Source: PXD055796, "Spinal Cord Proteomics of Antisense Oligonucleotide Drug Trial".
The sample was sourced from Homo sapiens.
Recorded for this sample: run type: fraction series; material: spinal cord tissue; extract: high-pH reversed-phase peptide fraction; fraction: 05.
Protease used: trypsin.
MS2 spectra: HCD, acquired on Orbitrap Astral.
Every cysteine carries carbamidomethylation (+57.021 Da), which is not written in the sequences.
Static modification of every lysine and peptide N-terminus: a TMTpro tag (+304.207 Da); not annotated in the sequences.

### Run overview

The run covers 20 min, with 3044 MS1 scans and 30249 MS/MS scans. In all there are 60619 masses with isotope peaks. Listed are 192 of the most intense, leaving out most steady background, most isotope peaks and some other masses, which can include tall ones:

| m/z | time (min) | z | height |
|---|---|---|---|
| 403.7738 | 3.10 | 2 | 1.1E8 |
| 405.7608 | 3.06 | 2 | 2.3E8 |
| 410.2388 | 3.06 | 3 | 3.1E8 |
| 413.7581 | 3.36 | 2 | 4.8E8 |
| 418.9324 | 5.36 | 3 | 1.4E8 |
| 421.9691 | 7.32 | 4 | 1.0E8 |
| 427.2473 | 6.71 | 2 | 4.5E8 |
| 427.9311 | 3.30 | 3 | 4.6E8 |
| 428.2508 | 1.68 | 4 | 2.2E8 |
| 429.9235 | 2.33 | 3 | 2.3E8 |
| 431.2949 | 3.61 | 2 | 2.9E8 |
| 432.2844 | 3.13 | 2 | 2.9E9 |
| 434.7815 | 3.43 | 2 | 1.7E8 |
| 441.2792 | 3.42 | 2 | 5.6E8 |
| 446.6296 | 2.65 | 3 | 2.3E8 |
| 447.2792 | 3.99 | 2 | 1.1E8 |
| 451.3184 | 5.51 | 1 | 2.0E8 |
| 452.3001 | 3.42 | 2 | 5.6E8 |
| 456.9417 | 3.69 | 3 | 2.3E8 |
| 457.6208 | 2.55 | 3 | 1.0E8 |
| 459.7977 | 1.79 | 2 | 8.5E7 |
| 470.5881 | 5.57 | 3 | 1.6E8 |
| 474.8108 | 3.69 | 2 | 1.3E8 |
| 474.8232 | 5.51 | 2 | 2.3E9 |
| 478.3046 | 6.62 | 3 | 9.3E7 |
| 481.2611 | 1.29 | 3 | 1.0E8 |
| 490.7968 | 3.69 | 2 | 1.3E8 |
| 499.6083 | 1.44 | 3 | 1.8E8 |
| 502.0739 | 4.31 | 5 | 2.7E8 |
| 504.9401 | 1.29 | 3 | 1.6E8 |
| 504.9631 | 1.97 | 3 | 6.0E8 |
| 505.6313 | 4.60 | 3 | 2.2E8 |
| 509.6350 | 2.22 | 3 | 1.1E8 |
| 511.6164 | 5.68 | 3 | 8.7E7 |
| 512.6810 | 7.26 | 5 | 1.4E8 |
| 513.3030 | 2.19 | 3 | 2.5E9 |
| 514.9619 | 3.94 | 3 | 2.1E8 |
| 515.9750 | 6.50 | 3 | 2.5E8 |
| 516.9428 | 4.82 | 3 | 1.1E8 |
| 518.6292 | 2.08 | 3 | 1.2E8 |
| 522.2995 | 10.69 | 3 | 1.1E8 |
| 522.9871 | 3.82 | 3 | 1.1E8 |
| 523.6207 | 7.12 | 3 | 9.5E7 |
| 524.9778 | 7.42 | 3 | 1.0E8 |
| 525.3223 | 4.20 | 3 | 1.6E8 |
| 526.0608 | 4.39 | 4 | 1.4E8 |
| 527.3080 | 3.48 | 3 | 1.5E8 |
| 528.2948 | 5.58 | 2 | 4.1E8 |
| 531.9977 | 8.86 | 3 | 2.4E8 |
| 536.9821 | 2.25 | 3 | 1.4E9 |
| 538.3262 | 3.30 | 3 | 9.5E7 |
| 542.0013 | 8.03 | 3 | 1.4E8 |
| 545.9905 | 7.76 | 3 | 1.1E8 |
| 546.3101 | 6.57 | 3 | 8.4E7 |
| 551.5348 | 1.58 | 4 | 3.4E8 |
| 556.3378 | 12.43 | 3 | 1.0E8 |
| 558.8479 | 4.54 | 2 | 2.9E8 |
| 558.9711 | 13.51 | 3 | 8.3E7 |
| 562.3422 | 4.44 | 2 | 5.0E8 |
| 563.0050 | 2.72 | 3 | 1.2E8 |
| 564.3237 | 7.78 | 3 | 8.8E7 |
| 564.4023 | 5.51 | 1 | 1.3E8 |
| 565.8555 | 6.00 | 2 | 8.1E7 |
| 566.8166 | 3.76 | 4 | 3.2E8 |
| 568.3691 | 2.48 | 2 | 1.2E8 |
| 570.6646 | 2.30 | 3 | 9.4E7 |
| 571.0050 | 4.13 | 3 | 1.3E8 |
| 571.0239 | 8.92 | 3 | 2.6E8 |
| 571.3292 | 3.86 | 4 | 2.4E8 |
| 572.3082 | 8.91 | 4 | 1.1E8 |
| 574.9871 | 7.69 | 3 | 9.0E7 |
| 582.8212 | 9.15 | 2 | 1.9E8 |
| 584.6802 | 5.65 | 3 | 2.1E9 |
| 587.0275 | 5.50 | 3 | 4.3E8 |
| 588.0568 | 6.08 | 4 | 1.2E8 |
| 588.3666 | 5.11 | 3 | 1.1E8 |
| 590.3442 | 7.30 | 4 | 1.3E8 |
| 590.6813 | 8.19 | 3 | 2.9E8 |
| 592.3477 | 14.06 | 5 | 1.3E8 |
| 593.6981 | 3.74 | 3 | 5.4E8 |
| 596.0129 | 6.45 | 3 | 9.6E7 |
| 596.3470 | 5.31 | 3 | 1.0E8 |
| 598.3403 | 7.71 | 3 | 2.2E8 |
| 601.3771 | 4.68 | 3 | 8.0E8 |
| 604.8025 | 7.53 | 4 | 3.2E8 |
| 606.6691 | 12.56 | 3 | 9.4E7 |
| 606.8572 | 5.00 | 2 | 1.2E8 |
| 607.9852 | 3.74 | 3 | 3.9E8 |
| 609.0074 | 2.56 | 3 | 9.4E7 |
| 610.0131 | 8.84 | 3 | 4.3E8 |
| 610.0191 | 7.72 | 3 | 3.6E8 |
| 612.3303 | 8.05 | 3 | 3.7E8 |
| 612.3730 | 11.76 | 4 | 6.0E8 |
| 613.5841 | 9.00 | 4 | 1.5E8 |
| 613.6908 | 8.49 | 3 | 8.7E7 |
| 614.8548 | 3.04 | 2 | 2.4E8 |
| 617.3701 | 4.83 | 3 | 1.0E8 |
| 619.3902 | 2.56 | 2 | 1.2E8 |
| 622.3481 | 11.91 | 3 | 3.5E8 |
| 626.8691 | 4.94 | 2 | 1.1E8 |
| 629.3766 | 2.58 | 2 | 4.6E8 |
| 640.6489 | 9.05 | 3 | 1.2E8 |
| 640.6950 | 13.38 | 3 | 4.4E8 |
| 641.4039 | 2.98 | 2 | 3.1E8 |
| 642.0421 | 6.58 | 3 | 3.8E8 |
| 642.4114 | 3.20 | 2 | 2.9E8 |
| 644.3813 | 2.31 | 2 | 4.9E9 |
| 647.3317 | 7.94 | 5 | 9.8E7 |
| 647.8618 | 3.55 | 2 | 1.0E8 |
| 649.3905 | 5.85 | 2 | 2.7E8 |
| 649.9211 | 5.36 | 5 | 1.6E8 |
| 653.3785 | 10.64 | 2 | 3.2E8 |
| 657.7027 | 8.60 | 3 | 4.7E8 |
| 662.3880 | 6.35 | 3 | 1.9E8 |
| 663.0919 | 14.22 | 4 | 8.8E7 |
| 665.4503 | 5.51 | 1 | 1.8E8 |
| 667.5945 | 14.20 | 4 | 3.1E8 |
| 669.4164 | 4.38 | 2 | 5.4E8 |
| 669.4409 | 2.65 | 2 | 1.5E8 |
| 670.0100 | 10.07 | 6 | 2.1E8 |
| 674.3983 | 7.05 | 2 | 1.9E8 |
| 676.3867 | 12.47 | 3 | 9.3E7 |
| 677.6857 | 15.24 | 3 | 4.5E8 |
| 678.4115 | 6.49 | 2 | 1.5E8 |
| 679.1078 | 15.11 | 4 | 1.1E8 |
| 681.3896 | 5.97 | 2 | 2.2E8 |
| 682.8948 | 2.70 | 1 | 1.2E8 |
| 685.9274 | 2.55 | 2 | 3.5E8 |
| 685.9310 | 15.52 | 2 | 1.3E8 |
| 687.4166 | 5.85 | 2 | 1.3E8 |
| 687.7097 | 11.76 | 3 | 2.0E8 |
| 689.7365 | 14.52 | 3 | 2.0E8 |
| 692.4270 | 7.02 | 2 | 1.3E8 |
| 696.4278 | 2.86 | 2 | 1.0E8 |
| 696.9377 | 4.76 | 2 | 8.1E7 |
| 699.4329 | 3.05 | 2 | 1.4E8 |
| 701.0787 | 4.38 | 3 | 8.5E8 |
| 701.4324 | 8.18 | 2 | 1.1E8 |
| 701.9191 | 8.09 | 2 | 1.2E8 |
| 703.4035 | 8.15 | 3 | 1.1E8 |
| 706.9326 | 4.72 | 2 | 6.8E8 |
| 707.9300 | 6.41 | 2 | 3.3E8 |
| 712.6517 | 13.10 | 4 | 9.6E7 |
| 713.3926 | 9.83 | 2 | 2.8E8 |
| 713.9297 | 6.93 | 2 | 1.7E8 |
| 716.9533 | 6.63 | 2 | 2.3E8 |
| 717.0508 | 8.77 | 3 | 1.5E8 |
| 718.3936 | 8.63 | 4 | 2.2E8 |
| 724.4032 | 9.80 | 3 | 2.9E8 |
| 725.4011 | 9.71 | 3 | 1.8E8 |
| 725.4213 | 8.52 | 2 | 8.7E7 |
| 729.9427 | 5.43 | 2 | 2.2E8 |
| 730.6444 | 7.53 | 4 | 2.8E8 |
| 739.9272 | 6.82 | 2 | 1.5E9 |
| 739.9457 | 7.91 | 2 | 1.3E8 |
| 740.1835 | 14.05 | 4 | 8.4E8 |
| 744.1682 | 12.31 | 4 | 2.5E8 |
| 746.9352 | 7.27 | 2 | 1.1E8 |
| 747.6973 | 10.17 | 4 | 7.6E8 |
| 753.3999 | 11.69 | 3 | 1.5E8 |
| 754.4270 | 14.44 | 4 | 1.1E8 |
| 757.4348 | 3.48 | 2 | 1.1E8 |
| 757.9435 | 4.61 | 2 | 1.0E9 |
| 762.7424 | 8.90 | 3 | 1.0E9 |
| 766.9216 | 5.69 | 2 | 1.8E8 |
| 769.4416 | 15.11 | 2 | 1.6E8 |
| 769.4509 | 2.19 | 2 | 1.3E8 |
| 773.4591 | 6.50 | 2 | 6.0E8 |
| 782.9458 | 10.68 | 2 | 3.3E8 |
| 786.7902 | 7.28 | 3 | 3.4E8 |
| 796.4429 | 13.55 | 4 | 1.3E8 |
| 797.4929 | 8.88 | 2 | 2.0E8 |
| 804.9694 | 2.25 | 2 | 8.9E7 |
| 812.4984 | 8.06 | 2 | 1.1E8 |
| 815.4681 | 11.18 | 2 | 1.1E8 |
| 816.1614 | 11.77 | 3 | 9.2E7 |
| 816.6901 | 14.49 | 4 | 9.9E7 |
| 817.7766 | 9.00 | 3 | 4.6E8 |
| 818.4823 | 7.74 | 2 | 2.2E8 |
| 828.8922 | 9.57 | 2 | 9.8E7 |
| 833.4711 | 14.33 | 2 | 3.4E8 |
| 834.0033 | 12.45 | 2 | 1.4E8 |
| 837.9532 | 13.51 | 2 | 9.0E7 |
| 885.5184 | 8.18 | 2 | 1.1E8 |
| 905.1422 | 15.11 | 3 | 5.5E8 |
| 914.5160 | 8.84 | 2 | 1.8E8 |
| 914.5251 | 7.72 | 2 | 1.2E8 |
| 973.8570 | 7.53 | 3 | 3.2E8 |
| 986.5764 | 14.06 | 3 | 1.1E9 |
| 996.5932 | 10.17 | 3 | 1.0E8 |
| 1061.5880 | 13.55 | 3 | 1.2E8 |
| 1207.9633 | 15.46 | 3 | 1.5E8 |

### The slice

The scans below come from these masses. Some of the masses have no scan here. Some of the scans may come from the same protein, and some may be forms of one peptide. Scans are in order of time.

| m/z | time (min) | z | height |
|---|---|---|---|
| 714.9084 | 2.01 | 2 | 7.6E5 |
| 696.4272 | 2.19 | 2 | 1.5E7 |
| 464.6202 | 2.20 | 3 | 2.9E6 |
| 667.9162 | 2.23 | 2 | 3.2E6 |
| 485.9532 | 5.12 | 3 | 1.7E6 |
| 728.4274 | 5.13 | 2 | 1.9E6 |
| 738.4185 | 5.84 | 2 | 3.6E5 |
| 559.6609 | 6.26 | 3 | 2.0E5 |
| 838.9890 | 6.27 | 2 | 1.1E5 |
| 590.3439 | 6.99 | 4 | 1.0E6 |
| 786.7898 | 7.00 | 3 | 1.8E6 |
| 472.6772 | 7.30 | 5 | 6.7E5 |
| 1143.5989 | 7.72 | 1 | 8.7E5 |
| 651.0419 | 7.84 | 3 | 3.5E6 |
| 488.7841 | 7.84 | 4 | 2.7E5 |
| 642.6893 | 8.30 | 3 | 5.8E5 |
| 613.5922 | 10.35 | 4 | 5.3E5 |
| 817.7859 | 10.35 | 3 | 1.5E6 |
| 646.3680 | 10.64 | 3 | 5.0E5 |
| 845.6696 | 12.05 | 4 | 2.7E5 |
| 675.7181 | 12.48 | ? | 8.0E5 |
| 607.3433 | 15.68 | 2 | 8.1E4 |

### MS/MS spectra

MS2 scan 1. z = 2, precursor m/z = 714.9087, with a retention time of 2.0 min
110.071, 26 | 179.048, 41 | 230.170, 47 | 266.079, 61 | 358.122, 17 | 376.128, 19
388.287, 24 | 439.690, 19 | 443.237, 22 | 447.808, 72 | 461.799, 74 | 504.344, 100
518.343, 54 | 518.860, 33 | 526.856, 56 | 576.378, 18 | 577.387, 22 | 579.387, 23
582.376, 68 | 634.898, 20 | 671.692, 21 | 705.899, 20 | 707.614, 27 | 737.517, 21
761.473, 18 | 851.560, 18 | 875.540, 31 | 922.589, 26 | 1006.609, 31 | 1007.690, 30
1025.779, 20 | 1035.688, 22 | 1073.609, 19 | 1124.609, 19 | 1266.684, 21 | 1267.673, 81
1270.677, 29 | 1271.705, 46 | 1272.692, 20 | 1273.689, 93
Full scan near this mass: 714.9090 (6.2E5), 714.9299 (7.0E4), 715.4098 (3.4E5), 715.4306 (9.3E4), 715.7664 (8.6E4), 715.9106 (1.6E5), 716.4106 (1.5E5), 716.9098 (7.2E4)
Possible sequences:
- KGGALQSC, 99%
From: 2',3'-cyclic-nucleotide 3'-phosphodiesterase (CNP, P09543)
Ions assigned:
- 179.05: y1
- 266.08: y2
- 737.52: b1
- 851.56: b3
- 922.59: b4
- 461.80: b4²⁺
- 1035.69: b5
- 518.34: b5²⁺
- 582.38: b6²⁺
- 376.13: y3-H2O
- 1007.69: a5
- 705.90: p-H2O²⁺

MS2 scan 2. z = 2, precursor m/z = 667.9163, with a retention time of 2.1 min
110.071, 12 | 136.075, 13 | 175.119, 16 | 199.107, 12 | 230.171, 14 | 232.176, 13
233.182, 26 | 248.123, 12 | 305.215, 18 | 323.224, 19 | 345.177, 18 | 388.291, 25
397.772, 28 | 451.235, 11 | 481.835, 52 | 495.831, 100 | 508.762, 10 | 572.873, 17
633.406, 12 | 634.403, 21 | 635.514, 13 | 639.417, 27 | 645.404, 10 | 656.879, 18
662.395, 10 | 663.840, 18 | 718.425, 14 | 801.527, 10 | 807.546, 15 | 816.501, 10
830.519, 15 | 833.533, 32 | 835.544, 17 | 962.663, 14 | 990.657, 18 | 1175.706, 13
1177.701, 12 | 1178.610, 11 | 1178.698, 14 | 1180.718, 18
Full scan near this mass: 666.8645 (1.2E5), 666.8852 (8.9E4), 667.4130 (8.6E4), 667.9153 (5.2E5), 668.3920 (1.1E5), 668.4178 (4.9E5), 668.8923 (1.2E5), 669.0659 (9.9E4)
Possible sequences: no reliable match

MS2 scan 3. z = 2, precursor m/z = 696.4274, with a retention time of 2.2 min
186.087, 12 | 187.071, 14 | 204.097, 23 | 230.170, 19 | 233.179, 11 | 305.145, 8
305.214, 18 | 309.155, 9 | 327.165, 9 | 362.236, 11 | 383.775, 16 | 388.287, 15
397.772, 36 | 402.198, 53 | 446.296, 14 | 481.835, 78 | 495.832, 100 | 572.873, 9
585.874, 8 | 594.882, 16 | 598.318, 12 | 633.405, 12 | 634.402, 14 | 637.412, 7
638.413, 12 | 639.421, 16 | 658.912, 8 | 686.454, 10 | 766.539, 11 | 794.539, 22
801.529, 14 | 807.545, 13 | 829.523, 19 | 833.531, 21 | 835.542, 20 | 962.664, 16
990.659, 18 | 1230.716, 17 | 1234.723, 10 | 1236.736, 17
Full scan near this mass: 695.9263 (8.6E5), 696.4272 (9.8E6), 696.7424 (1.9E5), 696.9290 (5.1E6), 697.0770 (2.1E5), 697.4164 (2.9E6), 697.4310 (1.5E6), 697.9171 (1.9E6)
Possible sequences:
- GKPVPTQG, 99%
From: 2',3'-cyclic-nucleotide 3'-phosphodiesterase (CNP, P09543)
Ions assigned:
- 204.10: y2
- 305.15: y3
- 402.20: y4
- 598.32: y6
- 362.24: b1
- 794.54: b2
- 990.66: b4
- 495.83: b4²⁺
- 594.88: b6²⁺
- 658.91: b7²⁺
- 186.09: y2-H2O
- 187.07: y2-NH3
- 585.87: b6-H2O²⁺
- 766.54: a2
- 962.66: a4
- 309.16: internal PTQ-H2O
- 327.17: internal PTQ
- 305.21: whole tag

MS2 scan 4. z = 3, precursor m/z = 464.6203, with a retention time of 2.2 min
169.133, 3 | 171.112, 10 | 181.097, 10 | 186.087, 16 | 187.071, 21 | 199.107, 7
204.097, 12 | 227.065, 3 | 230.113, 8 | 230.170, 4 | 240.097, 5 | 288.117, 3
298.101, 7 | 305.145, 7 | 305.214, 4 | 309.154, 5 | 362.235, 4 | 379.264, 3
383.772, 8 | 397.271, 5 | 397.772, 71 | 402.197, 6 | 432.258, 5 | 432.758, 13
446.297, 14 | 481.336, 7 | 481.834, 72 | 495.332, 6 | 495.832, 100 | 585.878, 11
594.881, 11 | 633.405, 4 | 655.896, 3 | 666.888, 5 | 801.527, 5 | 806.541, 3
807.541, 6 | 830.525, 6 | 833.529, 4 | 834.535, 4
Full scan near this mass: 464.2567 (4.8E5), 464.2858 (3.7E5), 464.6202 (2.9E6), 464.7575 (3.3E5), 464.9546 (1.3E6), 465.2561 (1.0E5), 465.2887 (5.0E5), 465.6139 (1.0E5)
Same neutral mass as scan 3, in a different charge state and at about the same time. Recurring here: scan 3's b1, b4²⁺, b6²⁺, y2, y3 and y4.
Possible sequences:
- GKPVPTQG, 99%
From: 2',3'-cyclic-nucleotide 3'-phosphodiesterase (CNP, P09543)
Ions assigned:
- 204.10: y2
- 305.15: y3
- 402.20: y4
- 362.24: b1
- 397.77: b2²⁺
- 446.30: b3²⁺
- 495.83: b4²⁺
- 594.88: b6²⁺
- 186.09: y2-H2O
- 187.07: y2-NH3
- 288.12: y3-NH3
- 585.88: b6-H2O²⁺
- 171.11: internal PT-CO
- 181.10: internal PT-H2O
- 199.11: internal PT
- 230.11: internal TQ
- 305.21: whole tag

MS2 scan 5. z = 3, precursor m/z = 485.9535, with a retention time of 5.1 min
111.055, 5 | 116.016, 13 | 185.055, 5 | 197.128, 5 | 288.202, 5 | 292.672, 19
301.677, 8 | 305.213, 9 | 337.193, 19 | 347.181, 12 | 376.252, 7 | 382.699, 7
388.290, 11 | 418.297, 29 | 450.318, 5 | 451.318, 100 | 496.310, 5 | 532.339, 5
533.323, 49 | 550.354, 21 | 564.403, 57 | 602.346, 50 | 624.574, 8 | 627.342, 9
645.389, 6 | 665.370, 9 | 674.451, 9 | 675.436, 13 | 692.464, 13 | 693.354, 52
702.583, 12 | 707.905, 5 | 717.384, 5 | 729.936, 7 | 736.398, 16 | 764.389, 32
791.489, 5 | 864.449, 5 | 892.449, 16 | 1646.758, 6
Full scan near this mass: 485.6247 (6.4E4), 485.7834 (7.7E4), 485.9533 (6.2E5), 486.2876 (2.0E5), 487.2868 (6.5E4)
Possible sequences:
- LDCAQLK, 99%
From: 2',3'-cyclic-nucleotide 3'-phosphodiesterase (CNP, P09543)
Ions assigned:
- 451.32: y1
- 564.40: y2
- 692.46: y3
- 418.30: b1
- 533.32: b2
- 693.35: b3
- 764.39: b4
- 892.45: b5
- 674.45: y3-H2O
- 675.44: y3-NH3
- 736.40: a4
- 864.45: a5
- 305.21: whole tag

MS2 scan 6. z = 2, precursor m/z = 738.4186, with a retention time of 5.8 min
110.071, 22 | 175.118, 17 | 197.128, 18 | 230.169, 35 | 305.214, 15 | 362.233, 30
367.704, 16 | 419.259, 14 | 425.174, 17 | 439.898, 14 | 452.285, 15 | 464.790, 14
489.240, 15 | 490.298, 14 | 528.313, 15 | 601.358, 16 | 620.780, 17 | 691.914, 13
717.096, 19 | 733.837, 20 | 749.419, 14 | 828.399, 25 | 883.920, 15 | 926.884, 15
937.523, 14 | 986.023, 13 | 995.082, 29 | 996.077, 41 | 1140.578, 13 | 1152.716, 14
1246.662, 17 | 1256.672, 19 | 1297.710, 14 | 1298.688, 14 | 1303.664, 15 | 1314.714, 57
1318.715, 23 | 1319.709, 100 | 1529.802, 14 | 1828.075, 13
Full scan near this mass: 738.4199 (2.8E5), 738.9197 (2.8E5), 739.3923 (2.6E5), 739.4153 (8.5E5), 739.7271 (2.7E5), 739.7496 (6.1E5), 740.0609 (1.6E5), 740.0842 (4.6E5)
Possible sequences:
- GAPALLTCVNR, 90%
From: Matrix remodeling-associated protein 8 (MXRA8, Q9BRK3)
Ions assigned:
- 175.12: y1
- 362.23: b1
- 601.36: b4
- 305.21: whole tag

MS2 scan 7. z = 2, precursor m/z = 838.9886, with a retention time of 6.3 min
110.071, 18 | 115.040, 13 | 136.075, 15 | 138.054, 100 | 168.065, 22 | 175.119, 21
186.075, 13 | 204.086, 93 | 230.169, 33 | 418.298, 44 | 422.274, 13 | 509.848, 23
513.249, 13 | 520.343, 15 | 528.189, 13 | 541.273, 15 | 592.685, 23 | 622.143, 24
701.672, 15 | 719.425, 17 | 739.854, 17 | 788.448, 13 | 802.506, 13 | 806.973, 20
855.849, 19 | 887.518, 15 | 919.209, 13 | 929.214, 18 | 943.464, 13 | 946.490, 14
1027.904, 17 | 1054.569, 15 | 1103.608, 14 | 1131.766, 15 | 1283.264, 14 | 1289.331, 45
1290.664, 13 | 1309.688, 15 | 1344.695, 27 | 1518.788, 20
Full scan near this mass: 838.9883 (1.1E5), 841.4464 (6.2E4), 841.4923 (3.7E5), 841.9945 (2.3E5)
Possible sequences:
- LVGDTVSYSK, 90%
From: Sodium-dependent phosphate transporter 2 (SLC20A2, Q08357)
Ions assigned:
- 788.45: y4
- 887.52: y5
- 1103.61: y7
- 418.30: b1
- 520.34: y2-H2O
- 136.08: imm(Y)

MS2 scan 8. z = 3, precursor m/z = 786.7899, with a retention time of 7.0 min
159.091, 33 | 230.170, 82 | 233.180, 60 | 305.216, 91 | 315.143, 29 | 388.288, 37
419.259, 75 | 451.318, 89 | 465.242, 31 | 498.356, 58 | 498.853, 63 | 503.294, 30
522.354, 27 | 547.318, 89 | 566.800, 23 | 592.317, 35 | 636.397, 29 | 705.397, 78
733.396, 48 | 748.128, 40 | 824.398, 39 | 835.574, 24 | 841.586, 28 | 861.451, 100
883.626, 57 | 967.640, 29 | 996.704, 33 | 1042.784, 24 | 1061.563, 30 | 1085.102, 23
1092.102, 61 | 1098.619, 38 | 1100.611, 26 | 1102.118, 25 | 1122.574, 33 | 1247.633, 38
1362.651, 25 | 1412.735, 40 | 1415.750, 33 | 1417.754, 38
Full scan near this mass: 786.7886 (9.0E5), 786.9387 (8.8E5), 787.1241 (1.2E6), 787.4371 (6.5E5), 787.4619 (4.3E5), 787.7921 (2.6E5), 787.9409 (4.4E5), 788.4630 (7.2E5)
Possible sequences:
- NQWQLSADDLKK, 99%
From: 2',3'-cyclic-nucleotide 3'-phosphodiesterase (CNP, P09543)
Ions assigned:
- 451.32: y1
- 883.63: y2
- 996.70: y3
- 498.85: y3²⁺
- 419.26: b1
- 547.32: b2
- 733.40: b3
- 861.45: b4
- 1061.56: b6
- 1247.63: b8
- 1362.65: b9
- 705.40: a3
- 315.14: internal QW
- 159.09: imm(W)
- 305.22: whole tag

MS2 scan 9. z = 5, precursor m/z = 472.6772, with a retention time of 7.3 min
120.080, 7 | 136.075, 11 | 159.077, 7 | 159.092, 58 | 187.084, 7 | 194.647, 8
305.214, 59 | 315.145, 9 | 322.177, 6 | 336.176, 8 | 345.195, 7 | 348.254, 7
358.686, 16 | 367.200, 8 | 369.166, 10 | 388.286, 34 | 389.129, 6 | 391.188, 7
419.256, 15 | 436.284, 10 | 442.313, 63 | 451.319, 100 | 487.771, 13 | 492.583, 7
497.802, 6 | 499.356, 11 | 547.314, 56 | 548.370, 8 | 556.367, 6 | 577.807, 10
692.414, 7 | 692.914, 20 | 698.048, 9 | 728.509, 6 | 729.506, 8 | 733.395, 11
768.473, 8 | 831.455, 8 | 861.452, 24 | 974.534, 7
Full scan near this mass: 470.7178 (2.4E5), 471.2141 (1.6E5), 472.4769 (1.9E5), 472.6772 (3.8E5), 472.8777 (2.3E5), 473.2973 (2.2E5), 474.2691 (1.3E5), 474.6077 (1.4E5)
Possible sequences:
- NQWQLSADDLKK selected as M+1, 99%
From: 2',3'-cyclic-nucleotide 3'-phosphodiesterase (CNP, P09543)
Ions assigned:
- 451.32: y1
- 442.31: y2²⁺
- 556.37: y4²⁺
- 692.91: y7²⁺
- 419.26: b1
- 547.31: b2
- 733.40: b3
- 861.45: b4
- 974.53: b5
- 159.08: internal SA
- 315.15: internal QW
- 389.13: internal SADD
- 159.09: imm(W)
- 305.21: whole tag

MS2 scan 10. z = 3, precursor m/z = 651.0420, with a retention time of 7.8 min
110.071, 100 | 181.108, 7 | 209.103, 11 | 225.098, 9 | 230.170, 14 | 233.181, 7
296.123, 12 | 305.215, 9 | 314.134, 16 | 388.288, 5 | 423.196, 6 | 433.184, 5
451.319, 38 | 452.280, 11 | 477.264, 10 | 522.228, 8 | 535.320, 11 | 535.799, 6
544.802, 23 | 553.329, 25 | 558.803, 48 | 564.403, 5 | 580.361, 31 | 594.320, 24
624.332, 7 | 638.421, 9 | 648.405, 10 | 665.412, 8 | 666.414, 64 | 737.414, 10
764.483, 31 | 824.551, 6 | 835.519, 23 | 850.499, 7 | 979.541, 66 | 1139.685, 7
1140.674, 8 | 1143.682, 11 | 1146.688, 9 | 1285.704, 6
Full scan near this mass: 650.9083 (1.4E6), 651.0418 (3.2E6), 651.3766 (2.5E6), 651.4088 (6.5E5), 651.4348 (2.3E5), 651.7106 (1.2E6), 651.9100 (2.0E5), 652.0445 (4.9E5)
Possible sequences:
- FTLPTDHALAEK, 99%
From: Metalloreductase STEAP3 (STEAP3, Q658P3)
Ions assigned:
- 451.32: y1
- 580.36: y2
- 764.48: y4
- 835.52: y5
- 1285.70: y9
- 452.28: b1
- 553.33: b2
- 666.41: b3
- 979.54: b6
- 558.80: b7²⁺
- 594.32: b8²⁺
- 535.32: b2-H2O
- 648.41: b3-H2O
- 638.42: a3
- 181.11: internal HA-CO
- 209.10: internal HA
- 296.12: internal PTD-H2O
- 314.13: internal PTD
- 522.23: internal PTDHA
- 110.07: imm(H)
- 305.22: whole tag

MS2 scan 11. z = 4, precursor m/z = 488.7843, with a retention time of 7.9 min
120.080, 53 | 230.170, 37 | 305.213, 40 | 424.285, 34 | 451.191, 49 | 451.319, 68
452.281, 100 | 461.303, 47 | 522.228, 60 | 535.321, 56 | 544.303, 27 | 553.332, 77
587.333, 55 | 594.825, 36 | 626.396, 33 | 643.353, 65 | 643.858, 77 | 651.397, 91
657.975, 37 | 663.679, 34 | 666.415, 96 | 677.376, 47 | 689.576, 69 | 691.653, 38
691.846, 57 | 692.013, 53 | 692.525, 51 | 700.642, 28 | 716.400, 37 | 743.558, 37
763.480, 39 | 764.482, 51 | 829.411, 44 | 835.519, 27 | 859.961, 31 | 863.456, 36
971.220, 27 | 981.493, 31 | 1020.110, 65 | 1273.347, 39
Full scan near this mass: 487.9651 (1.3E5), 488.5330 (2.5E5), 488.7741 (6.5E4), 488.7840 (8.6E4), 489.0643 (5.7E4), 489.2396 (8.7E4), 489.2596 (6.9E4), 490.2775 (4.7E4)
Possible sequences:
- FTLPTDHALAEK selected as M+1, 99%
From: Metalloreductase STEAP3 (STEAP3, Q658P3)
Ions assigned:
- 451.32: y1
- 651.40: y3
- 764.48: y4
- 835.52: y5
- 544.30: y7²⁺
- 594.83: y8²⁺
- 643.35: y9²⁺
- 452.28: b1
- 553.33: b2
- 666.42: b3
- 763.48: b4
- 535.32: b2-H2O
- 677.38: b10-H2O²⁺
- 424.29: a1
- 451.19: internal PTDH
- 522.23: internal PTDHA
- 120.08: imm(F)
- 305.21: whole tag
- 643.86: y9²⁺ M+1

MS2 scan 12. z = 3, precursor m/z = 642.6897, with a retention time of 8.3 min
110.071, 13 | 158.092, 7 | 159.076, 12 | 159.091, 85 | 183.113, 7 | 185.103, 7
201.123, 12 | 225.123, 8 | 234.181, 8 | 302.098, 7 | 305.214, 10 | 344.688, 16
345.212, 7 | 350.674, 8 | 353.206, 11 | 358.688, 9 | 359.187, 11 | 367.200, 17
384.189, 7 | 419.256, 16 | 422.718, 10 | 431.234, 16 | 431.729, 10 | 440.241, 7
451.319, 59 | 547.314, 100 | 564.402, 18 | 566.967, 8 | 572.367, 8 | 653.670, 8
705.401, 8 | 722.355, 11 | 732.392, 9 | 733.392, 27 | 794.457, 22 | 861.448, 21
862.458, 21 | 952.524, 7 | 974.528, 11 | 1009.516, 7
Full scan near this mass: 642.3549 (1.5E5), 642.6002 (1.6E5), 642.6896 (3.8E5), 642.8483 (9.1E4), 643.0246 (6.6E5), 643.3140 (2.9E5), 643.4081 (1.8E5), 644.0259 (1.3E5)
Relative to scan 8, this peptide measures about 432.30 Da lighter. The peaks in common include scan 8's b1, b2, b3, b4 and y1. Moved by the same mass: that scan's y3 to 564.40 (y2 here).
Possible sequences:
- NQWQLSADDLK, 99%
From: 2',3'-cyclic-nucleotide 3'-phosphodiesterase (CNP, P09543)
Ions assigned:
- 451.32: y1
- 564.40: y2
- 794.46: y4
- 952.52: y6
- 419.26: b1
- 547.31: b2
- 733.39: b3
- 861.45: b4
- 974.53: b5
- 705.40: a3
- 159.08: internal SA
- 183.11: internal LS-H2O
- 201.12: internal LS
- 302.10: internal ADD
- 159.09: imm(W)
- 305.21: whole tag
- 862.46: b4 M+1

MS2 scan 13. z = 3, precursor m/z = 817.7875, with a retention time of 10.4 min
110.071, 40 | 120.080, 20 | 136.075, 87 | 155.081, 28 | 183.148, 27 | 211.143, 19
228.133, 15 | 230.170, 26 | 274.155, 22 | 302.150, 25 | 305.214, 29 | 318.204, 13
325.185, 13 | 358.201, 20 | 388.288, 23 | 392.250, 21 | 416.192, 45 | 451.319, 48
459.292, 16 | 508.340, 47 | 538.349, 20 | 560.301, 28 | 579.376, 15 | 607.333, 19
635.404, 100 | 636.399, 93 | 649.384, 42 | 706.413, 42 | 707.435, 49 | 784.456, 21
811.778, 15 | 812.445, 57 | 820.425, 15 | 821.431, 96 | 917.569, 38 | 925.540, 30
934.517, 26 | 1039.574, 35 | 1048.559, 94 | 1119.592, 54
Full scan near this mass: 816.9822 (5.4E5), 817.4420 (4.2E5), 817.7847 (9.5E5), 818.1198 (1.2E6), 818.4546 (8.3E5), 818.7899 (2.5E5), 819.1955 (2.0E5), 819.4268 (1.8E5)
Possible sequences:
- SQSVDINAPGFNPLAGAGK, 99%
From: Oxidation resistance protein 1 (OXR1, Q8N573)
Ions assigned:
- 451.32: y1
- 508.34: y2
- 579.38: y3
- 636.40: y4
- 707.44: y5
- 917.57: y7
- 459.29: y7²⁺
- 392.25: b1
- 607.33: b3
- 706.41: b4
- 821.43: b5
- 934.52: b6
- 1048.56: b7
- 1119.59: b8
- 811.78: p-H2O³⁺
- 155.08: internal PG
- 183.15: internal PL-CO
- 211.14: internal PL
- 228.13: internal IN
- 302.15: internal PGF
- 325.19: internal NPL
- 416.19: internal PGFN
- 120.08: imm(F)
- 305.21: whole tag

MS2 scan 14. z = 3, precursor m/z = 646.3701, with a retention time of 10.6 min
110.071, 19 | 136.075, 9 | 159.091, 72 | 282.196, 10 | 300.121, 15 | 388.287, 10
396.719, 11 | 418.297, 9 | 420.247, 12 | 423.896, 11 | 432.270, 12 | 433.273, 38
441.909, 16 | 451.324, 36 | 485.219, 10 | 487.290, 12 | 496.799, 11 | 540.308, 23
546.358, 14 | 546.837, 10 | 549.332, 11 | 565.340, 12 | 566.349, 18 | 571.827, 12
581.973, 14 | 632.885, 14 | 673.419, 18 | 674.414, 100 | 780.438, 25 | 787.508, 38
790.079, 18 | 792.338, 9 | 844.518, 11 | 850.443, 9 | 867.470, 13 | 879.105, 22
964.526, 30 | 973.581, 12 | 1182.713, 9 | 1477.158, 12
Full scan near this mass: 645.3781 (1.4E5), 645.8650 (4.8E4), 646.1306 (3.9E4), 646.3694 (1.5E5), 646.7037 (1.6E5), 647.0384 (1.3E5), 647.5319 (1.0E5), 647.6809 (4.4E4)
Possible sequences:
- QLQLWPSDVDK, 99%
From: 2',3'-cyclic-nucleotide 3'-phosphodiesterase (CNP, P09543)
Ions assigned:
- 451.32: y1
- 566.35: y2
- 780.44: y4
- 867.47: y5
- 964.53: y6
- 433.27: b1
- 546.36: b2
- 674.41: b3
- 787.51: b4
- 973.58: b5
- 850.44: y5-NH3
- 300.12: internal PSD
- 159.09: imm(W)

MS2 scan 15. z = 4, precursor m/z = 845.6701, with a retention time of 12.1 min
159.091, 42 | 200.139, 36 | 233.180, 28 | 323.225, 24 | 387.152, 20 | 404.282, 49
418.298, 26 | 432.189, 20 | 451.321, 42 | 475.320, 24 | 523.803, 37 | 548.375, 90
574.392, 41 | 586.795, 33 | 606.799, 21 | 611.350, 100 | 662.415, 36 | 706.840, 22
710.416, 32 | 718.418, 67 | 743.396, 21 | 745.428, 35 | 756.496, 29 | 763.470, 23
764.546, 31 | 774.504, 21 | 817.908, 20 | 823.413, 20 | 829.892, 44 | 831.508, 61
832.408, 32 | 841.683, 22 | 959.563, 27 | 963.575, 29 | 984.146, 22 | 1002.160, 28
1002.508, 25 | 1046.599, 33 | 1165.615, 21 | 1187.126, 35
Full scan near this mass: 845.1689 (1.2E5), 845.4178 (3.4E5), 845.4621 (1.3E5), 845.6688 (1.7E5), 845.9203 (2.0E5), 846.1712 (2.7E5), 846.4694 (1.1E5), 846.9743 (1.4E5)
Possible sequences:
- VWQIQSCSALTGEGVQDGM(ox)NWVCK selected as M+2, 85%
- none of these, 15%
From: ADP-ribosylation factor-like protein 3 (ARL3, P36405)
Ions assigned:
- 451.32: y1
- 611.35: y2
- 710.42: y3
- 404.28: b1
- 718.42: b3
- 831.51: b4
- 959.56: b5
- 1046.60: b6
- 432.19: internal CSAL
- 159.09: imm(W)

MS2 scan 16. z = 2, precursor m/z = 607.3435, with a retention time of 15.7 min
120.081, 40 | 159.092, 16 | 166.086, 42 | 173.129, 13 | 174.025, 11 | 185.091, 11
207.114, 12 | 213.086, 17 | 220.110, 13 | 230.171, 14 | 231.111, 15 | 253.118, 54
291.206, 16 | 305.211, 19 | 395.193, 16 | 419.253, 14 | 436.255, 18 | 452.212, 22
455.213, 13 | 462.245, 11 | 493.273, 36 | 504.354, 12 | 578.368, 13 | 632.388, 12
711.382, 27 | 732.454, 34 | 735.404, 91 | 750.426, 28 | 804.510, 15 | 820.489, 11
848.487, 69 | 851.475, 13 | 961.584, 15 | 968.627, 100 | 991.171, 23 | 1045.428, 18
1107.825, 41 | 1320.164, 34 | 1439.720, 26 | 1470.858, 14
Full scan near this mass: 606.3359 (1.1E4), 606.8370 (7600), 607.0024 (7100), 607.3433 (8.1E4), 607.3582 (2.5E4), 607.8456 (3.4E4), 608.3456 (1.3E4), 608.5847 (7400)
Possible sequences:
- MGIEILSF, 99%
From: Flotillin-2 (FLOT2, Q14254)
Ions assigned:
- 166.09: y1
- 253.12: y2
- 436.26: b1
- 493.27: b2
- 735.40: b4
- 848.49: b5
- 578.37: a3
- 820.49: a5
- 120.08: imm(F)

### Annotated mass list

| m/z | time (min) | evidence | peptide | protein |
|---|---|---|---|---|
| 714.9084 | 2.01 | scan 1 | KGGALQSC | CNP |
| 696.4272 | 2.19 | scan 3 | GKPVPTQG | CNP |
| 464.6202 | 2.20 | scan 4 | GKPVPTQG | CNP |
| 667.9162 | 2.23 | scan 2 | unassigned | - |
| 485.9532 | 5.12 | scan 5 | LDCAQLK | CNP |
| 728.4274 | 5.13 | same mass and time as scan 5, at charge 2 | LDCAQLK | CNP |
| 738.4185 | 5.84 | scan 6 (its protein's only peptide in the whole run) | GAPALLTCVNR | MXRA8 (rests on one peptide) |
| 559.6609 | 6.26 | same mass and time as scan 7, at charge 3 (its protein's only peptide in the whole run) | LVGDTVSYSK | SLC20A2 (rests on one peptide) |
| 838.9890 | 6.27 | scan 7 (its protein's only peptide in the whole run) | LVGDTVSYSK | SLC20A2 (rests on one peptide) |
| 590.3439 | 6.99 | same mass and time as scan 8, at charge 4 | NQWQLSADDLKK | CNP |
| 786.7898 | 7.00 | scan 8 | NQWQLSADDLKK | CNP |
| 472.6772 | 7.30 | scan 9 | NQWQLSADDLKK selected as M+1 | CNP |
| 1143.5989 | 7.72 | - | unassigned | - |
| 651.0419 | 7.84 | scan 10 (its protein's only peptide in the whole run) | FTLPTDHALAEK | STEAP3 (rests on one peptide) |
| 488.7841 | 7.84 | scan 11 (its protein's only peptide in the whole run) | FTLPTDHALAEK selected as M+1 | STEAP3 (rests on one peptide) |
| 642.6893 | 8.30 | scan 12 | NQWQLSADDLK | CNP |
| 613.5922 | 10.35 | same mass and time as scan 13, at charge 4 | SQSVDINAPGFNPLAGAGK | OXR1 |
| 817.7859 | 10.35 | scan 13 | SQSVDINAPGFNPLAGAGK | OXR1 |
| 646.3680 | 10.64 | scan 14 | QLQLWPSDVDK | CNP |
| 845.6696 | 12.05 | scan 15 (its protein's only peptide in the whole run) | VWQIQSCSALTGEGVQDGM(ox)NWVCK selected as M+2 | ARL3 (rests on one peptide) |
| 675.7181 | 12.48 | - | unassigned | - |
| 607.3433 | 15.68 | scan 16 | MGIEILSF | FLOT2 |

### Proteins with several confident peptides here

- Scans 1, 3, 4, 5, 8, 9, 12 and 14: 6 peptides of 2',3'-cyclic-nucleotide 3'-phosphodiesterase (CNP, P09543). These scans cover residues 156-162, 165-176, 306-316, 401-408 and 411-418 of its 421 residues.